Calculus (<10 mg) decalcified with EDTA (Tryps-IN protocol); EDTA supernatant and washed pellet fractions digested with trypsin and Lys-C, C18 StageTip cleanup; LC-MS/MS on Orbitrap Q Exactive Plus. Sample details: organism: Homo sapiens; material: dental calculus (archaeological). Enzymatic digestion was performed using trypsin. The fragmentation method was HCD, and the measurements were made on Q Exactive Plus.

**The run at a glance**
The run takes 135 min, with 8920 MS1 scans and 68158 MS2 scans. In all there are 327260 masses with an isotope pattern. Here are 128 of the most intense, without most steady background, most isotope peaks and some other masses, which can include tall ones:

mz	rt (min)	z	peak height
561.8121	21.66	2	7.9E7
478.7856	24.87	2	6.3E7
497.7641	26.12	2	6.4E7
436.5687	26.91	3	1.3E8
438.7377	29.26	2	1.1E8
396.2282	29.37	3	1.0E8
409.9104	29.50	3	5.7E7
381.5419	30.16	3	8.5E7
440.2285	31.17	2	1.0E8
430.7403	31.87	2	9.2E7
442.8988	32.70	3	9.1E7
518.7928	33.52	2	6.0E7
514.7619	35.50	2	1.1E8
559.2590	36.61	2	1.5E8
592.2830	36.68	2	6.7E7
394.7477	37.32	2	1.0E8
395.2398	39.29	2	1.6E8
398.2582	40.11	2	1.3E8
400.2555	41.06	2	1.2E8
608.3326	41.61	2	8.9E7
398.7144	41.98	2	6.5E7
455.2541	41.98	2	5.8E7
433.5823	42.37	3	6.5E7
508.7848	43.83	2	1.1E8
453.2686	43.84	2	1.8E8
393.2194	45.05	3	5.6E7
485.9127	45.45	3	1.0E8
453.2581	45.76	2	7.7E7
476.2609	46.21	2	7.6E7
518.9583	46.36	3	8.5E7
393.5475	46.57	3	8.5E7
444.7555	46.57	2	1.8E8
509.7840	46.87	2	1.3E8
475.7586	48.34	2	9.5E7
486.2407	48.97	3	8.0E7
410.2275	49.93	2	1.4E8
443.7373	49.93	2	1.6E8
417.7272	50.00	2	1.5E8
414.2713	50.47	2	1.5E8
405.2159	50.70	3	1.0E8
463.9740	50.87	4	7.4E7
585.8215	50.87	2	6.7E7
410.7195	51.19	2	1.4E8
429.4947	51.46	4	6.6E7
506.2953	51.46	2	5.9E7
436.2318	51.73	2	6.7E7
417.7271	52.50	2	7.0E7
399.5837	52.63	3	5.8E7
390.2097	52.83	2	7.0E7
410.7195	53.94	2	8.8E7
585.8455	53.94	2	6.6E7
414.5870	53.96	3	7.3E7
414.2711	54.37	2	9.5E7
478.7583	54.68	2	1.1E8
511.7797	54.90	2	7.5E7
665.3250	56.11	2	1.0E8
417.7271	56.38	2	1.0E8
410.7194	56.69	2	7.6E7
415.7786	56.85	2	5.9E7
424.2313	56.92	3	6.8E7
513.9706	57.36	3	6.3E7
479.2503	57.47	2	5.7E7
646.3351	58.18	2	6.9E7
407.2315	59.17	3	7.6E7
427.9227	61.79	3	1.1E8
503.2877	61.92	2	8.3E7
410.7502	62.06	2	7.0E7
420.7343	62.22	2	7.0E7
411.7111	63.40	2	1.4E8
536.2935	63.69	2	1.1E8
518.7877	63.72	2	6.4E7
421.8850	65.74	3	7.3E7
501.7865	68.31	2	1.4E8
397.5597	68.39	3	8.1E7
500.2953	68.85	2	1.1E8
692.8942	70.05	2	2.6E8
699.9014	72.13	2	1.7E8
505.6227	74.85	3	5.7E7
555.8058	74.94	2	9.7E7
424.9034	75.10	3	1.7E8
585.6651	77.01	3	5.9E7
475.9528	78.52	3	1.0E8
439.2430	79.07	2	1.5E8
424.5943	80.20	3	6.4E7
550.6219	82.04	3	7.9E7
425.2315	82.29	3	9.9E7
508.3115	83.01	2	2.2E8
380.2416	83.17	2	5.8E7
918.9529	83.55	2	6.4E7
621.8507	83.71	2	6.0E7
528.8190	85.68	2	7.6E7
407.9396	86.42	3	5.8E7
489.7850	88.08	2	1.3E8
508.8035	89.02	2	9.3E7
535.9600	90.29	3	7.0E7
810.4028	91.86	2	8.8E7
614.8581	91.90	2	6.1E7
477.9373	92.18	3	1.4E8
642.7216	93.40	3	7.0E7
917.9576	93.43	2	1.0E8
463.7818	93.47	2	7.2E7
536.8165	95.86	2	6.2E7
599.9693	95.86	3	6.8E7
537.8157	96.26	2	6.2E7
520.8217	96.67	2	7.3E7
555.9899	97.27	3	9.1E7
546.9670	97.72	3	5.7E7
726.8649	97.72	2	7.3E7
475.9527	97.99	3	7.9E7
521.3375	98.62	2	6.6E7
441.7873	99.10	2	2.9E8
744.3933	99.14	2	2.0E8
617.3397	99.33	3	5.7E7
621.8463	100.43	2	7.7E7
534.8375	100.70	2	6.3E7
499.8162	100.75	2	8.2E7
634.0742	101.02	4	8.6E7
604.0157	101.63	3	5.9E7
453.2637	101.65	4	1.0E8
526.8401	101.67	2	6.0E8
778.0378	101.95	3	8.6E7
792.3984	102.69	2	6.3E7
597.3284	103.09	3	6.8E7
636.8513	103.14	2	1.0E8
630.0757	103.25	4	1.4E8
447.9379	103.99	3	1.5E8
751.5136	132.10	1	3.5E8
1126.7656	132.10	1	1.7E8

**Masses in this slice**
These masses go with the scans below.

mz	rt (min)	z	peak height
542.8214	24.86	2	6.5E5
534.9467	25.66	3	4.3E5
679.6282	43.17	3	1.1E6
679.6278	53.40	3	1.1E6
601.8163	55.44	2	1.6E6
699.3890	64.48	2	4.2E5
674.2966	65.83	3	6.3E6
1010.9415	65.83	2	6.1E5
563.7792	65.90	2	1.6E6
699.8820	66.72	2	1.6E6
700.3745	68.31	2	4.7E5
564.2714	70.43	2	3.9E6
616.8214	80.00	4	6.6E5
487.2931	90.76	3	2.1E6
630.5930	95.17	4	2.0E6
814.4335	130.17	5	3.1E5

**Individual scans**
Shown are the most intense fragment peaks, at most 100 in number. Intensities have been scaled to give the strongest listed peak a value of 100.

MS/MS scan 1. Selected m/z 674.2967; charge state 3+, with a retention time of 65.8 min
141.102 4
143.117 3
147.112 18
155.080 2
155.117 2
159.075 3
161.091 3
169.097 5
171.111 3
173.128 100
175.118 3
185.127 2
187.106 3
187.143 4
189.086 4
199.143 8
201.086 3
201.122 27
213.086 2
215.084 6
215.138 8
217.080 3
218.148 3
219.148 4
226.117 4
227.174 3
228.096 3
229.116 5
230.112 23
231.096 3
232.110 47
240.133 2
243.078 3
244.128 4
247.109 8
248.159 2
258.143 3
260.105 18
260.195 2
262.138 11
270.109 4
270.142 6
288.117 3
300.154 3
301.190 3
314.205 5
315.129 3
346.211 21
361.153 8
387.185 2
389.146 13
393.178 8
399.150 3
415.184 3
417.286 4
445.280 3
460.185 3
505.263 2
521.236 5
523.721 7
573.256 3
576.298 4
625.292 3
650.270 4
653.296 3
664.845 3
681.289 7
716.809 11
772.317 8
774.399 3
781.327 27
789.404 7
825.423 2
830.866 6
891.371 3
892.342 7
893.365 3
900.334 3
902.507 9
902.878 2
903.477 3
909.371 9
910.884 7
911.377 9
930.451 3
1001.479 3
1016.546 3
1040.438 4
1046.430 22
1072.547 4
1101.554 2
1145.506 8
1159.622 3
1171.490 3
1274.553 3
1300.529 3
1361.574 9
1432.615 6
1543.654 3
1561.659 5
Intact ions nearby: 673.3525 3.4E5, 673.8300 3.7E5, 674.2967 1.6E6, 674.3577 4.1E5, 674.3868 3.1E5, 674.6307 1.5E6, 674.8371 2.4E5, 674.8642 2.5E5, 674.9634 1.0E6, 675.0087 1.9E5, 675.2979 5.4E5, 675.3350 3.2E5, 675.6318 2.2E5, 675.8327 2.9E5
Top candidate: TVC[Carbamidomethyl]VEASEVHQMEQMDK - confident
Fragment assignments: y1+ (147.112), internal AS (159.075), a2+ (173.128), internal SE-CO (189.086), internal EA (201.086), b2+ (201.122), internal SE (217.080), internal VE (229.116), internal VC[Carbamidomethyl]-CO (232.110), y2-H2O+ (244.128), internal VC[Carbamidomethyl] (260.105), y2+ (262.138), internal EAS-H2O (270.109), internal EAS (288.117), internal VEA (300.154), b3+ (361.153), internal VEAS (387.185), internal C[Carbamidomethyl]VE (389.146), y3+ (393.178), internal C[Carbamidomethyl]VEA (460.185), y4+ (521.236), y8++ (523.721), y9++ (573.256), y11++ (681.289), y12++ (716.809), y13-H2O++ (772.317), y6+ (781.327), y14++ (830.866), y7-H2O+ (891.371), y7-NH3+ (892.342), y7+ (909.371), y15++ (910.884), y8+ (1046.430), y9+ (1145.506), y10+ (1274.553), y11+ (1361.574), y12+ (1432.615), y13-H2O+ (1543.654), y13+ (1561.659)

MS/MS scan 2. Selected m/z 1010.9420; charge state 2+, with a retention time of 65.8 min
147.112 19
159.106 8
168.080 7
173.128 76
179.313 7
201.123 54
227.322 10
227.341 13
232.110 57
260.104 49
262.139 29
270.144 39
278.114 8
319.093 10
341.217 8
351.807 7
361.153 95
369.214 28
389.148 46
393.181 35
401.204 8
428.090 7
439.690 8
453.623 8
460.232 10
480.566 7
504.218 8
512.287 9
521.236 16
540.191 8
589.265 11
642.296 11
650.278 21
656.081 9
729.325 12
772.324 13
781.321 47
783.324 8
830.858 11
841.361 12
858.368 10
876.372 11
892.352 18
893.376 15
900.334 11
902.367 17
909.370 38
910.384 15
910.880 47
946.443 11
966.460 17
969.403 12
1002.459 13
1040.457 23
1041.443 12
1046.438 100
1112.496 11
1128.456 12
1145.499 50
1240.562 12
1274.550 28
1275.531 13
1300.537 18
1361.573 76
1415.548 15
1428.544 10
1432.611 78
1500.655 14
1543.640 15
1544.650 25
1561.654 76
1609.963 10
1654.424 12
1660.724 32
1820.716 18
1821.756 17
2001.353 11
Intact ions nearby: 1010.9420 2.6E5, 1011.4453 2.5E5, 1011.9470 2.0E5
The same neutral mass as scan 1, in a different charge state and at about the same time. The peaks in common include scan 1's y8+, y9+, y10+, y11+, y12+, y13+, y14++ and y15++.
Top candidate: TVC[Carbamidomethyl]VEASEVHQMEQMDK - confident
Fragment assignments: y1+ (147.112), a2+ (173.128), b2+ (201.123), internal VC[Carbamidomethyl]-CO (232.110), internal VC[Carbamidomethyl] (260.104), y2+ (262.139), b3+ (361.153), internal C[Carbamidomethyl]VE (389.148), y3+ (393.181), y4-NH3+ (504.218), y4+ (521.236), b5+ (589.265), b6-H2O+ (642.296), y5+ (650.278), b7-H2O+ (729.325), y13-H2O++ (772.324), y6+ (781.321), y14++ (830.858), b8-H2O+ (858.368), b8+ (876.372), y7-NH3+ (892.352), y15-NH3++ (902.367), y7+ (909.370), y15++ (910.880), y8+ (1046.438), b10+ (1112.496), y9+ (1145.499), b11+ (1240.562), y10+ (1274.550), y11+ (1361.573), y12+ (1432.611), b13+ (1500.655), y13-H2O+ (1543.640), y13-NH3+ (1544.650), y13+ (1561.654), y14+ (1660.724)

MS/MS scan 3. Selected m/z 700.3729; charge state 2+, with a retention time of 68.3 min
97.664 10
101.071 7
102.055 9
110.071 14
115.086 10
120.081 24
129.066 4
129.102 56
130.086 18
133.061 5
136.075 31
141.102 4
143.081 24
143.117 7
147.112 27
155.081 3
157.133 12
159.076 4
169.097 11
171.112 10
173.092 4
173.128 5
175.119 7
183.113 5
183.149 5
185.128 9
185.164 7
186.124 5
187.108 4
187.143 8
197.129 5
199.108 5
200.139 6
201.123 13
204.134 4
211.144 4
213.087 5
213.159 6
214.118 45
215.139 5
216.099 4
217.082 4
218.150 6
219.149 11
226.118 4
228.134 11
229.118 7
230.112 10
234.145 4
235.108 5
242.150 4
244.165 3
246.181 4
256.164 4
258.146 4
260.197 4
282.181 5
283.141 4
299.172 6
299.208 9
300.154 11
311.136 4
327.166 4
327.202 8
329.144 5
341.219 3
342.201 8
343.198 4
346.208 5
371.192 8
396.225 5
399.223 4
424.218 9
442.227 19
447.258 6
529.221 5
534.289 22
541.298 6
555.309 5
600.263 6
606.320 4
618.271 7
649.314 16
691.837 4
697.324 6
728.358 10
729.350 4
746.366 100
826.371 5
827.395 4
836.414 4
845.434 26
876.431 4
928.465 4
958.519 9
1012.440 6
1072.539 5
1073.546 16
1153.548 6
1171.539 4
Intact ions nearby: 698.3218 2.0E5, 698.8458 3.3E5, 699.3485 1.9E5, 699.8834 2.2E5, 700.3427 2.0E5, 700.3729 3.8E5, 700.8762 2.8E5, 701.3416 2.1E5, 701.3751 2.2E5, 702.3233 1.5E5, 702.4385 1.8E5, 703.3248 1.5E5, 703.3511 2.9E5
Top candidate: AAALN[Deamidated]IVPN[Deamidated]STGAAK - confident
Fragment assignments: internal GA-CO (101.071), a2+ (115.086), internal GA (129.066), y1-H2O+ (129.102), y1-NH3+ (130.086), b2+ (143.081), y1+ (147.112), internal AL-CO (157.133), internal TG (159.076), internal AL (185.128), internal IV-CO (185.164), a3+ (186.124), internal VP (197.129), y2-H2O+ (200.139), y2-NH3+ (201.123), internal PN[Deamidated] (213.087), internal IV (213.159), b3+ (214.118), y2+ (218.150), internal LN[Deamidated] (229.118), internal TGA (230.112), internal AAL (256.164), a4+ (299.208), internal ALN[Deamidated] (300.154), b4+ (327.202), internal LN[Deamidated]I (342.201), y4+ (346.208), internal AALN[Deamidated] (371.192), b5-H2O+ (424.218), b5+ (442.227), y5+ (447.258), internal PN[Deamidated]STGA (529.221), y6+ (534.289), b6+ (555.309), y7+ (649.314), y8-H2O+ (728.358), y8+ (746.366), y9+ (845.434), y10+ (958.519), y11+ (1073.546)

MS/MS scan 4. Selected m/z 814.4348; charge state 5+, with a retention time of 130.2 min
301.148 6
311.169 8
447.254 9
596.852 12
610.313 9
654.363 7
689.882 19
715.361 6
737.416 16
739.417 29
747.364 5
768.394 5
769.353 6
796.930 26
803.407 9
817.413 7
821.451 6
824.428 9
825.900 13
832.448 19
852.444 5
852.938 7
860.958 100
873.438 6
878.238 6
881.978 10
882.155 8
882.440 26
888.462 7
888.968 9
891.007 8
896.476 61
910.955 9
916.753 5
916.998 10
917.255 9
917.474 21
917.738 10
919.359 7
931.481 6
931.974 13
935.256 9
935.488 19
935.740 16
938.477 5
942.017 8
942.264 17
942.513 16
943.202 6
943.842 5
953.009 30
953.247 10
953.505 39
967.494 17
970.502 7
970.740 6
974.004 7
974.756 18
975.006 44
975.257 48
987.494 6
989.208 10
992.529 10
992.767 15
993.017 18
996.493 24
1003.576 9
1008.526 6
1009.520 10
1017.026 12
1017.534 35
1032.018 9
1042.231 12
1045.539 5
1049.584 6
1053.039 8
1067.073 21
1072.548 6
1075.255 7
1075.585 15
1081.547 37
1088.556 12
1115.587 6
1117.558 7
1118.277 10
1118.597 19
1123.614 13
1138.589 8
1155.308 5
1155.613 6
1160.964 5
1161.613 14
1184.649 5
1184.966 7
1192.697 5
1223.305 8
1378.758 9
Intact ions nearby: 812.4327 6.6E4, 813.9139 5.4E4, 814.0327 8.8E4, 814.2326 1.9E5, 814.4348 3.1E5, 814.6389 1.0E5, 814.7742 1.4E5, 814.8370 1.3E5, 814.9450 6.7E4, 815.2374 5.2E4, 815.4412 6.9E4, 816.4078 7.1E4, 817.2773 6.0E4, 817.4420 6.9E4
Top candidate: VASAADAQEVC[Carbamidomethyl]HAIRQLLVELAGADVADTVRILYGGSVK selected as M+2 - confident
Fragment assignments: internal ASAA (301.148), b4-H2O+ (311.169), y5+ (447.254), y11++ (596.852), y6+ (610.313), y12++ (654.363), y13++ (689.882), y14++ (739.417), y15++ (796.930), y16++ (832.448), y17-NH3++ (852.444), y17++ (860.958), y18++ (896.476), b17++ (910.955), y27+++ (943.202), y19++ (953.009), y19++ 13C (953.505), b18++ (967.494), b19++ (1017.026), y20++ (1017.534), y29+++ (1042.231), y21++ (1067.073), b20-H2O++ (1072.548), y30+++ (1075.255), y30+++ 13C (1075.585), b20++ (1081.547), y31+++ (1118.277), y22++ (1123.614), y32+++ (1160.964), y11+ (1192.697), y13+ (1378.758)

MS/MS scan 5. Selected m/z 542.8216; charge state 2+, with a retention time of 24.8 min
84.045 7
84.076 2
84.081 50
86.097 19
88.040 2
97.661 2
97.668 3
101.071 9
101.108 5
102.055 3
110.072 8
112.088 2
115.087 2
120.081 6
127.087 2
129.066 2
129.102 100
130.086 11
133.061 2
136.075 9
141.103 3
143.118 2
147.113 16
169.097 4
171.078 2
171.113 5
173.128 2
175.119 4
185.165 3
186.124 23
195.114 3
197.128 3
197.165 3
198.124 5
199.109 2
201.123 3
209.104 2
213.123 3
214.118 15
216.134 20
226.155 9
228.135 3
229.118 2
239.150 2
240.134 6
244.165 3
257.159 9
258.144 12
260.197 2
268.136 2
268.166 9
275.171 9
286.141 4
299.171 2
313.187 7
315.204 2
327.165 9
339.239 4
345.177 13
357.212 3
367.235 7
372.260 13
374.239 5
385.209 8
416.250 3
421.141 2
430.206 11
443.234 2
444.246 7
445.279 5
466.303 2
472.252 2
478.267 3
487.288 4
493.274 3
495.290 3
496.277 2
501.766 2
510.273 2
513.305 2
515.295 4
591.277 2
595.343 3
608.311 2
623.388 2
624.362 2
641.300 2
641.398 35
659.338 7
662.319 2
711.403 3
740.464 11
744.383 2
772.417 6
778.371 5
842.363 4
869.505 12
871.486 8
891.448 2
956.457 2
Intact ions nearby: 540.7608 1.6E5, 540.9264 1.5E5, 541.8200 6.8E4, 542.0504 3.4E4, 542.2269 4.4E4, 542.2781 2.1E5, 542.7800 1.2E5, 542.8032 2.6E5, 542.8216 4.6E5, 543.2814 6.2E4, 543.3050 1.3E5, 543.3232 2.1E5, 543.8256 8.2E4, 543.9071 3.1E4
Top candidate: SKEVPVAVQK - confident
Fragment assignments: E-H2O immonium (84.045), K-NH3 immonium (84.081), Q immonium (101.071), K immonium (101.108), E immonium (102.055), y1-H2O+ (129.102), y1-NH3+ (130.086), y1+ (147.113), b2-H2O+ (198.124), b2-NH3+ (199.109), b2+ (216.134), y2-H2O+ (257.159), y2-NH3+ (258.144), internal PVA (268.166), y2+ (275.171), internal AVQ (299.171), b3-H2O+ (327.165), b3+ (345.177), y3-NH3+ (357.212), internal VPVA (367.235), y3+ (374.239), a4+ (416.250), b4+ (444.246), y4+ (445.279), internal PVAVQ (495.290), y6+ (641.398), b7+ (711.403), y7+ (740.464), y8+ (869.505)

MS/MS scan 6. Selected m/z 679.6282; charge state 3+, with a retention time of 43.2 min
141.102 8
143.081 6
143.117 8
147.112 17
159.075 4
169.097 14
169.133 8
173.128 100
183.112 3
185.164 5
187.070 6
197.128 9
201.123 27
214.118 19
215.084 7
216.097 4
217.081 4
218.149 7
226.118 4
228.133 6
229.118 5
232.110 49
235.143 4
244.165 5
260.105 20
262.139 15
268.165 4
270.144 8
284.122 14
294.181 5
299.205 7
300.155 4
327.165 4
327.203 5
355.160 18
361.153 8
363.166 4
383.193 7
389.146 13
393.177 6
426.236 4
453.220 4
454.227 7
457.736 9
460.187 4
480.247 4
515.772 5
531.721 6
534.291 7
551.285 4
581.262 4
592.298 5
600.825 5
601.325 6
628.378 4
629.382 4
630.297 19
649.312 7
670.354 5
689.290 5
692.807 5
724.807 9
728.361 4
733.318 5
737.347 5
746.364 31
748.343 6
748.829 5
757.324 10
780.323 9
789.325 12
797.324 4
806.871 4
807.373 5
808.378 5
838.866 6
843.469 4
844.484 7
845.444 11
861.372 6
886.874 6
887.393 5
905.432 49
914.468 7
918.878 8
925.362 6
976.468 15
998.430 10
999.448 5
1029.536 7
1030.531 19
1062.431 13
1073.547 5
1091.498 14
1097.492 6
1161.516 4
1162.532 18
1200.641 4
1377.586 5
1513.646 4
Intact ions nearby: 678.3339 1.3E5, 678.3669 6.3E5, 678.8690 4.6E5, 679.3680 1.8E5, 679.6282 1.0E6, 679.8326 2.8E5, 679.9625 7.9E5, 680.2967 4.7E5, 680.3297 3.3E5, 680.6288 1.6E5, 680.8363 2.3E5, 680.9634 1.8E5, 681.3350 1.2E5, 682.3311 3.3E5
Relative to scan 2, the neutral mass is about 15.99 Da heavier. Shared peaks include that scan's b2+, b3+, y1+, y2+ and y3+. Shifted by that mass: scan 2's y6+ to 797.324, y7+ to 925.362, y8+ to 1062.431, y9+ to 1161.516, y11+ to 1377.586.
Top candidate: TVC[Carbamidomethyl]VEASEVHQM[Oxidation]EQMDK - probable
Fragment assignments: y1+ (147.112), a2+ (173.128), b2-H2O+ (183.112), b2+ (201.123), y2+ (262.139), internal VEA (300.155), b3+ (361.153), internal C[Carbamidomethyl]VE (389.146), y3+ (393.177), internal C[Carbamidomethyl]VEA (460.187), y8++ (531.721), y9++ (581.262), y11++ (689.290), y12-CH4SO++ (692.807), y12++ (724.807), y6-CH4SO+ (733.318), y13-H2O++ (780.323), y13++ (789.325), y6+ (797.324), y14++ (838.866), y7-CH4SO+ (861.372), y15-CH4SO++ (886.874), y15++ (918.878), y7+ (925.362), y8-CH4SO+ (998.430), y8+ (1062.431), y9+ (1161.516), y11+ (1377.586), y13-CH4SO+ (1513.646)
Likely also present: VPADAPAGEQEFK/2 at m/z 679.83, with b2+ (197.128), b3+ (268.165), y2+ (294.181), b4+ (383.193), b5+ (454.227), b6+ (551.285), y6+ (737.347), b9+ (808.378), y8+ (905.432), y9+ (976.468), y10+ (1091.498), y11+ (1162.532)

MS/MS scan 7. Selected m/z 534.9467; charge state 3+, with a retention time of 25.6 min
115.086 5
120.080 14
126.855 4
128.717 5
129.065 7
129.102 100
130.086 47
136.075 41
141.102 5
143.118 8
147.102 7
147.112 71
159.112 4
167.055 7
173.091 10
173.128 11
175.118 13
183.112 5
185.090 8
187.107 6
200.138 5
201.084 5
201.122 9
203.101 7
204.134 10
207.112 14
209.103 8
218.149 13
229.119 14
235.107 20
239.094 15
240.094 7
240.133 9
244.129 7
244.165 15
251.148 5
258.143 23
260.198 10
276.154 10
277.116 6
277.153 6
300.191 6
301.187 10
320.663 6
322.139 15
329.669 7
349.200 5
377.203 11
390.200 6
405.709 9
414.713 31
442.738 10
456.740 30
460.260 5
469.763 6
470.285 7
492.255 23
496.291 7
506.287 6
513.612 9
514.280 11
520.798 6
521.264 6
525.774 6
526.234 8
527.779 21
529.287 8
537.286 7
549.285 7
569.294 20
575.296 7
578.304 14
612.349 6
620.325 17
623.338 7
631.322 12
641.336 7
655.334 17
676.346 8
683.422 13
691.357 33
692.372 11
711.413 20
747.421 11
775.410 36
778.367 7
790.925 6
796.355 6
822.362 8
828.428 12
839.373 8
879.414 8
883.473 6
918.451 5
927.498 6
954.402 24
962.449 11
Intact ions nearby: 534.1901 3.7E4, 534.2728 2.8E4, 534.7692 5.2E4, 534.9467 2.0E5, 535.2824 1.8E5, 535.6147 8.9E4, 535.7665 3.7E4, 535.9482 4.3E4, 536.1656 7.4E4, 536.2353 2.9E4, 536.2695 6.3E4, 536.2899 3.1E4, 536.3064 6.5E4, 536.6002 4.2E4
Top candidate: RGLM[Oxidation]TTVHAATATQ[Deamidated]K - confident
Fragment assignments: y1-H2O+ (129.102), y1-NH3+ (130.086), y1+ (147.112), b4-NH3++ (229.119), internal AAT (244.129), y2-H2O+ (258.143), y2+ (276.154), b6-H2O++ (329.669), y3+ (377.203), y8-H2O++ (405.709), y8++ (414.713), b8++ (456.740), b9++ (492.255), p-CH4SO+++ (513.612), b10++ (527.779), y5+ (549.285), b11-H2O++ (569.294), b5+ (575.296), b11++ (578.304), b6-CH4SO+ (612.349), y6+ (620.325), b13-H2O++ (655.334), b6+ (676.346), y7+ (691.357), b7-CH4SO+ (711.413), a7+ (747.421), b7+ (775.410), y8+ (828.428), y9+ (927.498)

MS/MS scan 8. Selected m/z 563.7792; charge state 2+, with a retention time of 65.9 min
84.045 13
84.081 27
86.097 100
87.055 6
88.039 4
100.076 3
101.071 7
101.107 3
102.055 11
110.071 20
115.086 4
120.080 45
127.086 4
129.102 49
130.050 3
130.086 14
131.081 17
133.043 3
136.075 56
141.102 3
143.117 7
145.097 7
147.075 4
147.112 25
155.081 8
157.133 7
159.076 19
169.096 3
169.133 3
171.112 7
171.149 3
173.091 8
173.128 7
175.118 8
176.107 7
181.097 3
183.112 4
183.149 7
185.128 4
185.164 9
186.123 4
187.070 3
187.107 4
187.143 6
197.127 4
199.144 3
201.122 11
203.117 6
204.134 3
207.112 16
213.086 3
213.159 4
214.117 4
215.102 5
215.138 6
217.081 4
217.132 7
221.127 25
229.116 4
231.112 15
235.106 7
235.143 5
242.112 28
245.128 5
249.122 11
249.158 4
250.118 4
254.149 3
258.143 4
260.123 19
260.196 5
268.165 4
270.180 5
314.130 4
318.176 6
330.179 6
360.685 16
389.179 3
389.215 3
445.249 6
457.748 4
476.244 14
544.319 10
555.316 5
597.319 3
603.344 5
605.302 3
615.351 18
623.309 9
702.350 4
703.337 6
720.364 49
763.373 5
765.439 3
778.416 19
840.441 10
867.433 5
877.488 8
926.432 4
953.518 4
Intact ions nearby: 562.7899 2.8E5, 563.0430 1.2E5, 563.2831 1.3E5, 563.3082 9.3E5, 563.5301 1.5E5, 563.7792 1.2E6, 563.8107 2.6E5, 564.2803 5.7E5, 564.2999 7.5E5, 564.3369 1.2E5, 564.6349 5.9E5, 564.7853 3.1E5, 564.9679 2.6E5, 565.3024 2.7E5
Top candidate: SATFPFSANGK - confident
Fragment assignments: K-NH3 immonium (84.081), N immonium (87.055), K immonium (101.107), F immonium (120.080), y1-H2O+ (129.102), y1-NH3+ (130.086), a2+ (131.081), y1+ (147.112), b2+ (159.076), y2-H2O+ (186.123), y2-NH3+ (187.107), y2+ (204.134), b3-H2O+ (242.112), b3+ (260.123), y3+ (318.176), y7++ (360.685), b4-H2O+ (389.179), y4+ (389.215), y5+ (476.244), y6-H2O+ (605.302), y6+ (623.309), y7-H2O+ (702.350), y7-NH3+ (703.337), y7+ (720.364), y8+ (867.433)

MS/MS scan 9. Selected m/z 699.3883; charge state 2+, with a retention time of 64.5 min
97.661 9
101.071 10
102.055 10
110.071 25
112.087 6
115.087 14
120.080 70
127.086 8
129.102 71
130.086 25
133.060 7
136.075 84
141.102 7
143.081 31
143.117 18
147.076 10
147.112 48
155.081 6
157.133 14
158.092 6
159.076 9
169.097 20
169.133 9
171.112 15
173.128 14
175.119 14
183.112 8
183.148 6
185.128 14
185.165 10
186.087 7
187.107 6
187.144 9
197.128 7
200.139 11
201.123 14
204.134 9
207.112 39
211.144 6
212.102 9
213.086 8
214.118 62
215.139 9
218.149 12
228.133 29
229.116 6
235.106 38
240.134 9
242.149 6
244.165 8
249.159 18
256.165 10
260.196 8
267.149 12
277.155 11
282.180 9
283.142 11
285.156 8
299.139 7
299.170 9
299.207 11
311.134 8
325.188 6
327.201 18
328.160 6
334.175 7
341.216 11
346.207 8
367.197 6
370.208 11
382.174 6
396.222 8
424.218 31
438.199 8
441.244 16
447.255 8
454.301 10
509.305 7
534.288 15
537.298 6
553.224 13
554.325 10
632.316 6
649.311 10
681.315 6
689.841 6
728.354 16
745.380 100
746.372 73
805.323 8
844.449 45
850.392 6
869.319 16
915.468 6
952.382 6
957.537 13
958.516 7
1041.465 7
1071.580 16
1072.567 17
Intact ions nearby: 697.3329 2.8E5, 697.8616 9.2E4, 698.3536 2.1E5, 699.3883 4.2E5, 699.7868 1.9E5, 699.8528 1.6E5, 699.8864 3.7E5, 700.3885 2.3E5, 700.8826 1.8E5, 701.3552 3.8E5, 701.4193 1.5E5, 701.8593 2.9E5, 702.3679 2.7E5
Compared with scan 3, the neutral mass is about 1.97 Da lighter. Recurring here: scan 3's b2+, b3+, b4+, y1+, y2+, y4+, y5+ and y6+. Moved by the same mass: scan 3's y11+ to 1071.580.
Top candidate: AAALNIVPNSTGAAK - confident
Fragment assignments: a2+ (115.087), y1-H2O+ (129.102), y1-NH3+ (130.086), b2+ (143.081), y1+ (147.112), y2-H2O+ (200.139), y2-NH3+ (201.123), b3+ (214.118), y2+ (218.149), internal AAL (256.165), internal ALN (299.170), a4+ (299.207), b4+ (327.201), internal LNI (341.216), y4+ (346.207), internal AALN (370.208), b5-NH3+ (424.218), b5+ (441.244), y5+ (447.255), y6+ (534.288), b6-NH3+ (537.298), b6+ (554.325), y8-NH3+ (728.354), y8+ (745.380), y9+ (844.449), y10+ (957.537), y11+ (1071.580)

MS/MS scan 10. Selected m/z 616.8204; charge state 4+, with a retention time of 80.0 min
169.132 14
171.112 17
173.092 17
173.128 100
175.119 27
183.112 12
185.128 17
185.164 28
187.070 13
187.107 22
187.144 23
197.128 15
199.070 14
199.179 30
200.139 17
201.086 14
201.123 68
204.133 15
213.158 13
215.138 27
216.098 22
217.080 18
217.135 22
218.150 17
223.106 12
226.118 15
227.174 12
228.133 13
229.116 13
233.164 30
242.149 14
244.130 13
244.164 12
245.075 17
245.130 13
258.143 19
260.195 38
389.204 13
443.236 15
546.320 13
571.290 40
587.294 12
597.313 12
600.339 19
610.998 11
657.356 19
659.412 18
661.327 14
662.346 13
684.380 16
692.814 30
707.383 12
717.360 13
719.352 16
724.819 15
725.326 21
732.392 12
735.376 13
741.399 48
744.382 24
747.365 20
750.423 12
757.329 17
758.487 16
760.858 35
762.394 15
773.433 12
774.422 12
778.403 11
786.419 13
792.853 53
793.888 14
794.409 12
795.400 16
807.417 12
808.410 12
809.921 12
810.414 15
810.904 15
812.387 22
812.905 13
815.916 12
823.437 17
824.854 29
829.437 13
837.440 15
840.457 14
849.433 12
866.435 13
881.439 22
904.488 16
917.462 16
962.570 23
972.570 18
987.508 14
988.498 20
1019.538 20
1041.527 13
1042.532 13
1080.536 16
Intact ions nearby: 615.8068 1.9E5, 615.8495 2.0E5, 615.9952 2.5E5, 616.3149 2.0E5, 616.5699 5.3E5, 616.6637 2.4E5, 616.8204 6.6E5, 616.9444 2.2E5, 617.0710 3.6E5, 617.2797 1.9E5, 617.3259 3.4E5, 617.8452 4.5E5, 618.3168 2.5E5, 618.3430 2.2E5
Top candidate: SRAQQLGVSVDELAQHSGPGADLK selected as M+1 - confident
Fragment assignments: y2+ (260.195), b4+ (443.236), b5+ (571.290), y12++ (597.313), y6+ (600.339), y7+ (657.356), b6+ (684.380), y14++ (719.352), b22+++ (735.376), b7+ (741.399), y8+ (744.382), y16++ (812.387), b8-NH3+ (823.437), b8+ (840.457), y9+ (881.439), y11+ (1080.536)

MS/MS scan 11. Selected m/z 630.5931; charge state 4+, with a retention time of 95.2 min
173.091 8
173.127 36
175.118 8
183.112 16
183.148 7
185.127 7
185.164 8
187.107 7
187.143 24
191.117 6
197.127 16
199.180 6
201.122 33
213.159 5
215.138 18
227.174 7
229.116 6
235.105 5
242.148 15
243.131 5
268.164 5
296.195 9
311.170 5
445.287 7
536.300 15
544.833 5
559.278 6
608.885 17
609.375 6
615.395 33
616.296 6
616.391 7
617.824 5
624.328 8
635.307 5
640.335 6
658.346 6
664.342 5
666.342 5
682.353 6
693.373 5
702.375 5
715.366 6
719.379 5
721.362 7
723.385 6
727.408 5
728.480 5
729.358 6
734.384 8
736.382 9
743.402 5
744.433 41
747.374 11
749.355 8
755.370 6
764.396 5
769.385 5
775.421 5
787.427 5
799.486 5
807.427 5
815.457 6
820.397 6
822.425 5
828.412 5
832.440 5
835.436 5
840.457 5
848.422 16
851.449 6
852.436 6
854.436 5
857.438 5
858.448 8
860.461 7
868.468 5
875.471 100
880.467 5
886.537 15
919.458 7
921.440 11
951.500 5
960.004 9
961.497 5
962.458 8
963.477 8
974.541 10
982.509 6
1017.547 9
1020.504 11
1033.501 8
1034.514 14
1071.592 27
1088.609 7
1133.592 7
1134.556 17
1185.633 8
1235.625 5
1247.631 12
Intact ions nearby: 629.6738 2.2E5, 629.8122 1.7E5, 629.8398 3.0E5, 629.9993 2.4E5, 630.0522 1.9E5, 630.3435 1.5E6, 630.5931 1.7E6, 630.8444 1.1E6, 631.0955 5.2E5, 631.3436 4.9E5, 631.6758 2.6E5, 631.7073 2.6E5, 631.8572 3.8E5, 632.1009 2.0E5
Top candidate: VTLTANPSHLEAVNPVMEGIARAK selected as M+1 - probable
Fragment assignments: internal TA (173.091), a2+ (173.127), b2-H2O+ (183.112), internal IA (185.127), internal TL-CO (187.143), internal PV (197.127), b2+ (201.122), internal TL (215.138), internal GIA (242.148), internal LE (243.131), b3-H2O+ (296.195), internal VNP (311.170), y4+ (445.287), y10++ (536.300), y6+ (615.395), b12++ (617.824), internal PSHLEA (635.307), y18+++ (640.335), b13-H2O++ (658.346), b14-H2O++ (715.366), y7-NH3+ (727.408), y14-NH3++ (734.384), y7+ (744.433), b15-NH3++ (764.396), y8-NH3+ (858.448), y8+ (875.471), y18-NH3++ (951.500), y18++ (960.004), y9+ (974.541), y10+ (1071.592), y11+ (1185.633)

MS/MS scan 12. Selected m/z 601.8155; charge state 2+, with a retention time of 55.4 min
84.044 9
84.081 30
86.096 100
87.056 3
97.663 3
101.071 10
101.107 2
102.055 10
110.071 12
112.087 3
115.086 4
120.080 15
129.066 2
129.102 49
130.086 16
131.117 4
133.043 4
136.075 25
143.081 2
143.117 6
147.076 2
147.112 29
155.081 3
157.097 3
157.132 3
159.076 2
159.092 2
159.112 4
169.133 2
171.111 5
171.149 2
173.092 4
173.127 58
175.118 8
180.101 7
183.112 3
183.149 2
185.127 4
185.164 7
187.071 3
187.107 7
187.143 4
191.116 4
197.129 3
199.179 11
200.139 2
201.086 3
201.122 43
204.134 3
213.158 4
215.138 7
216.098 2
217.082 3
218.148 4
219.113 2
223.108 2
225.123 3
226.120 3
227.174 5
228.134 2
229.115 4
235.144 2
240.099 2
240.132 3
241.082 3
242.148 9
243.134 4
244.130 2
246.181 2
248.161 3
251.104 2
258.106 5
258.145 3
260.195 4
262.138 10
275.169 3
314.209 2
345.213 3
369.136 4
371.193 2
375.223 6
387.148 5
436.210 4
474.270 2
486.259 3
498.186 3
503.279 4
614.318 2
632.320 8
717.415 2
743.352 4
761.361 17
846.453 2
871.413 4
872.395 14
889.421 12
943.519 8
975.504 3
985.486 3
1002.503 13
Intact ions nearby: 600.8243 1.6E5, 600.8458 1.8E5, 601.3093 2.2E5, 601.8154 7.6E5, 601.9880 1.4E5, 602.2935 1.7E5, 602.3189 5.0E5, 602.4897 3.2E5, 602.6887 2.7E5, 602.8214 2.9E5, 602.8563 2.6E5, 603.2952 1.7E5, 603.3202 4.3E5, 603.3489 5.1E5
Top candidate: SLLQEEQIDK - confident
Fragment assignments: E-H2O immonium (84.044), K-NH3 immonium (84.081), L/I immonium (86.096), Q immonium (101.071), K immonium (101.107), E immonium (102.055), y1-H2O+ (129.102), y1-NH3+ (130.086), y1+ (147.112), a2+ (173.127), b2-H2O+ (183.112), internal LL-CO (199.179), b2+ (201.122), internal LL (227.174), internal ID (229.115), internal QE-H2O (240.099), internal LQ (242.148), y2-H2O+ (244.130), internal QE (258.106), y2+ (262.138), b3+ (314.209), internal QEE-H2O (369.136), internal LQE (371.193), y3+ (375.223), internal QEE (387.148), y7-H2O++ (436.210), y4+ (503.279), y5+ (632.320), y6-H2O+ (743.352), y6+ (761.361), y7-H2O+ (871.413), y7-NH3+ (872.395), y7+ (889.421), y8-NH3+ (985.486), y8+ (1002.503)

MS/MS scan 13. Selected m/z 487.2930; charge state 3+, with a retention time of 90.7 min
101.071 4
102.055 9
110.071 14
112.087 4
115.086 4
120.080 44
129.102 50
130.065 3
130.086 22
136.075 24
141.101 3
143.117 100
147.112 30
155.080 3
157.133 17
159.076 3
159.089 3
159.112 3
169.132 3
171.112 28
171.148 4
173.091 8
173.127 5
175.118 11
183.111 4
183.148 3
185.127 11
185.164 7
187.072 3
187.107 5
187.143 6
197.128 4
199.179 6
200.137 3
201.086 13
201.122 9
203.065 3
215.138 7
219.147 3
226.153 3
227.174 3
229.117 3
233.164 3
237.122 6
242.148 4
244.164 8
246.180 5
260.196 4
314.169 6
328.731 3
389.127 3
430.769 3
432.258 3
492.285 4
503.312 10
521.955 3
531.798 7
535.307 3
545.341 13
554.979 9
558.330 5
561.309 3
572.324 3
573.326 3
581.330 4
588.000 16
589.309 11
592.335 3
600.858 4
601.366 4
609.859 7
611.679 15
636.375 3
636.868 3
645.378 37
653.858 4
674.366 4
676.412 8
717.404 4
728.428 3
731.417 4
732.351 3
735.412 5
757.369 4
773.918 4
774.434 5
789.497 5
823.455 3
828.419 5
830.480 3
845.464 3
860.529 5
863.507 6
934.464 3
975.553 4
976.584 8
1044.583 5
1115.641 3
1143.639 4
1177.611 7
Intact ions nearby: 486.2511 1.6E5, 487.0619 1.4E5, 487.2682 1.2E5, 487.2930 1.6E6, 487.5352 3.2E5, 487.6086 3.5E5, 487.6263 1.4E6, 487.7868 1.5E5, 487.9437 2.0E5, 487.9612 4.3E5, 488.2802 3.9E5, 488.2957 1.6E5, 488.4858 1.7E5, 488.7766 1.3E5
Top candidate: GIAEILKREGFVK - confident
Fragment assignments: E immonium (102.055), R-NH3 immonium (112.087), F immonium (120.080), y1-H2O+ (129.102), y1-NH3+ (130.086), a2+ (143.117), y1+ (147.112), internal IA-CO (157.133), internal EG-CO (159.076), b2+ (171.112), internal AE-CO (173.091), internal IA (185.127), internal EG (187.072), y3++ (197.128), internal IL-CO (199.179), internal AE (201.086), internal IL (227.174), b3+ (242.148), y2+ (246.180), internal IAE (314.169), y7++ (432.258), y9++ (545.341), y10-H2O++ (600.858), y10-H2O++ 13C (601.366), y10++ (609.859), y11-H2O++ (636.375), y11-NH3++ (636.868), y11++ (645.378), y6-H2O+ (717.404), y6+ (735.412), y7+ (863.507), y8+ (976.584)

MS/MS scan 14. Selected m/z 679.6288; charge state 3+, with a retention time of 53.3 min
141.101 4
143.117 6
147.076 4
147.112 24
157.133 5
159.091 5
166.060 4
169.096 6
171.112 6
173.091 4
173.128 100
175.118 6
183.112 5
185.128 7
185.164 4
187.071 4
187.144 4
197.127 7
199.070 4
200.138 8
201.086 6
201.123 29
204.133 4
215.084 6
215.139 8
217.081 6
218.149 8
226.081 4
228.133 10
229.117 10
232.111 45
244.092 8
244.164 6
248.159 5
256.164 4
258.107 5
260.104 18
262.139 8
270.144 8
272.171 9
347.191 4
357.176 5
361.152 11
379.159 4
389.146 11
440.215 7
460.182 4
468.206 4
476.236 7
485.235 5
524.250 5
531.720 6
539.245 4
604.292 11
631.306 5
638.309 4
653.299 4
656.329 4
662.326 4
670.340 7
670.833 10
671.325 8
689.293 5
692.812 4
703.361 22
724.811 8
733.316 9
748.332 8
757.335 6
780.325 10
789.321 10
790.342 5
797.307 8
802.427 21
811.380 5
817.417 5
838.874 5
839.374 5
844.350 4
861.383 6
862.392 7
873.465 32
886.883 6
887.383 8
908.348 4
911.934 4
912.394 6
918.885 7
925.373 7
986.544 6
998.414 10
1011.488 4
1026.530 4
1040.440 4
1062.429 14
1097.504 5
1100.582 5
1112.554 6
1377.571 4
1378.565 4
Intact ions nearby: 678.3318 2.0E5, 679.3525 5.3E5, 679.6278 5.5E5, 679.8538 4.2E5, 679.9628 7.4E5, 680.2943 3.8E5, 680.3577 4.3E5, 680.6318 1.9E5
The same precursor as scan 6, but 10 min later. A modification may sit on another residue here, which would move the fragments between the two sites. Shared peaks include scan 6's y8+, y8++, y11+, y11++, y12++, y13++, y14++ and y15++.
Top candidate: TVC[Carbamidomethyl]VEASEVHQMEQM[Oxidation]DK - possible; TVC[Carbamidomethyl]VEASEVHQM[Oxidation]EQMDK - possible
The peaks do not settle the modification site.
Fragment assignments under the best match: y1+ (147.112), a2+ (173.128), b2-H2O+ (183.112), b2+ (201.123), y2+ (262.139), b3+ (361.152), internal C[Carbamidomethyl]VE (389.146), internal C[Carbamidomethyl]VEA (460.182), y8++ (531.720), y11++ (689.293), y12-CH4SO++ (692.812), y12++ (724.811), y6-CH4SO+ (733.316), y13-CH4SO++ (757.335), y13-H2O++ (780.325), y13++ (789.321), y6+ (797.307), y14++ (838.874), y14++ 13C (839.374), y15-CH4SO++ (886.883), y15-CH4SO++ 13C (887.383), y7-NH3+ (908.348), y15++ (918.885), y7+ (925.373), y8+ (1062.429), y9-CH4SO+ (1097.504), y11+ (1377.571), y11+ 13C (1378.565)

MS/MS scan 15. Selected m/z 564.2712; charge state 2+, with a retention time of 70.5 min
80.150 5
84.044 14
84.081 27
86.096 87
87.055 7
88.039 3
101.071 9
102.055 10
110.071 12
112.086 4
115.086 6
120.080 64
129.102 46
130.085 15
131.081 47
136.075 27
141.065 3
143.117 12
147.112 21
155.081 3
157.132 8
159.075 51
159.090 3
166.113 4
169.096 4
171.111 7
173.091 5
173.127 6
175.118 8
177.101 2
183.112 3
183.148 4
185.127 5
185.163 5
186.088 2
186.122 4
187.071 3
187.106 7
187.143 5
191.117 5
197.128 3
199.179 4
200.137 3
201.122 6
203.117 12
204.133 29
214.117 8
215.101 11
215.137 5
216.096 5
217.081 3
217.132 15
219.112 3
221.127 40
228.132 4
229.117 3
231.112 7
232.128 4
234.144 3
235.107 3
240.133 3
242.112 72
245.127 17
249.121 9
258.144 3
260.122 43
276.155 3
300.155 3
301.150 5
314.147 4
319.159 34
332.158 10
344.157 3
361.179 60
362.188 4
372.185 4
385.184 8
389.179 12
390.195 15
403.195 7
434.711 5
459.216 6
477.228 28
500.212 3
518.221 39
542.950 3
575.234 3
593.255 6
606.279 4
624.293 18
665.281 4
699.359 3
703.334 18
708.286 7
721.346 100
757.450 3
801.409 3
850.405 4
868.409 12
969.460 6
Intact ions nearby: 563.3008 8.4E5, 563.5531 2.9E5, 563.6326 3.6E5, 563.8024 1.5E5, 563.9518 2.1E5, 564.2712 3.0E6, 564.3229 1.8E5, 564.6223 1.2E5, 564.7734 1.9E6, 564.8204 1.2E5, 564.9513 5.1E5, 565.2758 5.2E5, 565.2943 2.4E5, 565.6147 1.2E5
Compared with scan 8, this peptide measures about 0.98 Da heavier. Recurring here: scan 8's b2+, b3+, y1+ and y2+. Shifted by that mass: scan 8's y3+ to 319.159, y4+ to 390.195, y5+ to 477.228, y6+ to 624.293, y7+ to 721.346.
Top candidate: SATFPFSAN[Deamidated]GK - confident
Fragment assignments: K-NH3 immonium (84.081), F immonium (120.080), y1-H2O+ (129.102), y1-NH3+ (130.085), a2+ (131.081), b2-H2O+ (141.065), y1+ (147.112), internal AT-H2O (155.081), b2+ (159.075), internal AT (173.091), y2-H2O+ (186.122), internal AN[Deamidated] (187.071), y2-NH3+ (187.106), y2+ (204.133), internal FP-CO (217.132), internal TF-CO (221.127), internal TF-H2O (231.112), a3+ (232.128), internal FS (235.107), b3-H2O+ (242.112), internal FP (245.127), internal TF (249.121), b3+ (260.122), y3-H2O+ (301.150), internal PFS-H2O (314.147), y3+ (319.159), internal PFS (332.158), y7++ (361.179), y4-H2O+ (372.185), b4-H2O+ (389.179), y4+ (390.195), internal PFSA (403.195), y8++ (434.711), y5-H2O+ (459.216), y5+ (477.228), internal PFSAN[Deamidated] (518.221), y6-H2O+ (606.279), y6+ (624.293), y7-H2O+ (703.334), y7+ (721.346), y8-H2O+ (850.405), y8+ (868.409), y9+ (969.460)

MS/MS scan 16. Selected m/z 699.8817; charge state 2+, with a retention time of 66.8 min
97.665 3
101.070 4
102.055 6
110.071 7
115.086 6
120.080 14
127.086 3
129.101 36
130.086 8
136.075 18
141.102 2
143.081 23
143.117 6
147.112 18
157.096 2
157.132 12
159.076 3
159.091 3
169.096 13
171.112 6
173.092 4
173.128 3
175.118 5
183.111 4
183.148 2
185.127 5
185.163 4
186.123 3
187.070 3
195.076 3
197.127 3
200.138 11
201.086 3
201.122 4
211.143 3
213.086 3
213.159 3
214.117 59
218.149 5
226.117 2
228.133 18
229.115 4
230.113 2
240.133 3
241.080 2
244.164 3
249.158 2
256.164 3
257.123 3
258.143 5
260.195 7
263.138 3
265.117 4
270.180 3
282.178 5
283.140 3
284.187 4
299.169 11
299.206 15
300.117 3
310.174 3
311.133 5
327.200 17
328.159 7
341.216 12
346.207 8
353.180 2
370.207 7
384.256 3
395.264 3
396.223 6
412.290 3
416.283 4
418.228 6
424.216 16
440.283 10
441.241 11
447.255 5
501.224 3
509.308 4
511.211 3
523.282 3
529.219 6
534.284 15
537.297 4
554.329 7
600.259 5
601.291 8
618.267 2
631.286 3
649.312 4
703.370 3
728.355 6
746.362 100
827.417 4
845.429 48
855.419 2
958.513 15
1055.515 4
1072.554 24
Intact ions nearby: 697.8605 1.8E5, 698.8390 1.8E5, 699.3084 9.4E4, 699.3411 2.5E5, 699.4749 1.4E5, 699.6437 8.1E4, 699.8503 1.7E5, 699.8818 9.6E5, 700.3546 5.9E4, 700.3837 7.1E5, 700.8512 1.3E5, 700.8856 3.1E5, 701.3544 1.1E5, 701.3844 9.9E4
Against scan 3, the neutral mass is about 0.98 Da lighter. Recurring here: scan 3's y2+, y4+, y5+, y6+, y7+, y8+, y9+ and y10+. Shifted by that mass: that scan's b5+ to 441.241, b6+ to 554.329, y11+ to 1072.554.
Top candidate: AAALNIVPN[Deamidated]STGAAK - confident
Fragment assignments: a2+ (115.086), y1-H2O+ (129.101), y1-NH3+ (130.086), b2+ (143.081), y1+ (147.112), internal AL-CO (157.132), internal TG (159.076), internal AL (185.127), internal IV-CO (185.163), a3+ (186.123), internal VP (197.127), y2-H2O+ (200.138), y2-NH3+ (201.122), internal PN[Deamidated] (213.086), internal IV (213.159), b3+ (214.117), y2+ (218.149), internal LN (228.133), internal TGA (230.113), internal AAL (256.164), internal ALN (299.169), a4+ (299.206), internal PN[Deamidated]S (300.117), b4+ (327.200), internal LNI (341.216), y4+ (346.207), internal AALN (370.207), b5-NH3+ (424.216), internal LNIV (440.283), b5+ (441.241), y5+ (447.255), internal PN[Deamidated]STGA (529.219), y6+ (534.284), b6-NH3+ (537.297), b6+ (554.329), y7+ (649.312), y8-H2O+ (728.355), y8+ (746.362), y9-H2O+ (827.417), y9+ (845.429), y10+ (958.513), y11+ (1072.554)

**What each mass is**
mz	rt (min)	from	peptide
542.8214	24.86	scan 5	SKEVPVAVQK
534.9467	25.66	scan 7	RGLM[Oxidation]TTVHAATATQ[Deamidated]K
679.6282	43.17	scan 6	TVC[Carbamidomethyl]VEASEVHQM[Oxidation]EQMDK
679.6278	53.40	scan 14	TVC[Carbamidomethyl]VEASEVHQMEQM[Oxidation]DK (site uncertain)
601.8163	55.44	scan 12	SLLQEEQIDK
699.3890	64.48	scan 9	AAALNIVPNSTGAAK
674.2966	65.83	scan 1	TVC[Carbamidomethyl]VEASEVHQMEQMDK
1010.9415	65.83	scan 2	TVC[Carbamidomethyl]VEASEVHQMEQMDK
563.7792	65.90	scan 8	SATFPFSANGK
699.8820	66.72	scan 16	AAALNIVPN[Deamidated]STGAAK
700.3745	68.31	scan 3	AAALN[Deamidated]IVPN[Deamidated]STGAAK
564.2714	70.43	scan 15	SATFPFSAN[Deamidated]GK
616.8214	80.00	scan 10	SRAQQLGVSVDELAQHSGPGADLK selected as M+1
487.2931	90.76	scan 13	GIAEILKREGFVK
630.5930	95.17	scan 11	VTLTANPSHLEAVNPVMEGIARAK selected as M+1
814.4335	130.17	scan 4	VASAADAQEVC[Carbamidomethyl]HAIRQLLVELAGADVADTVRILYGGSVK selected as M+2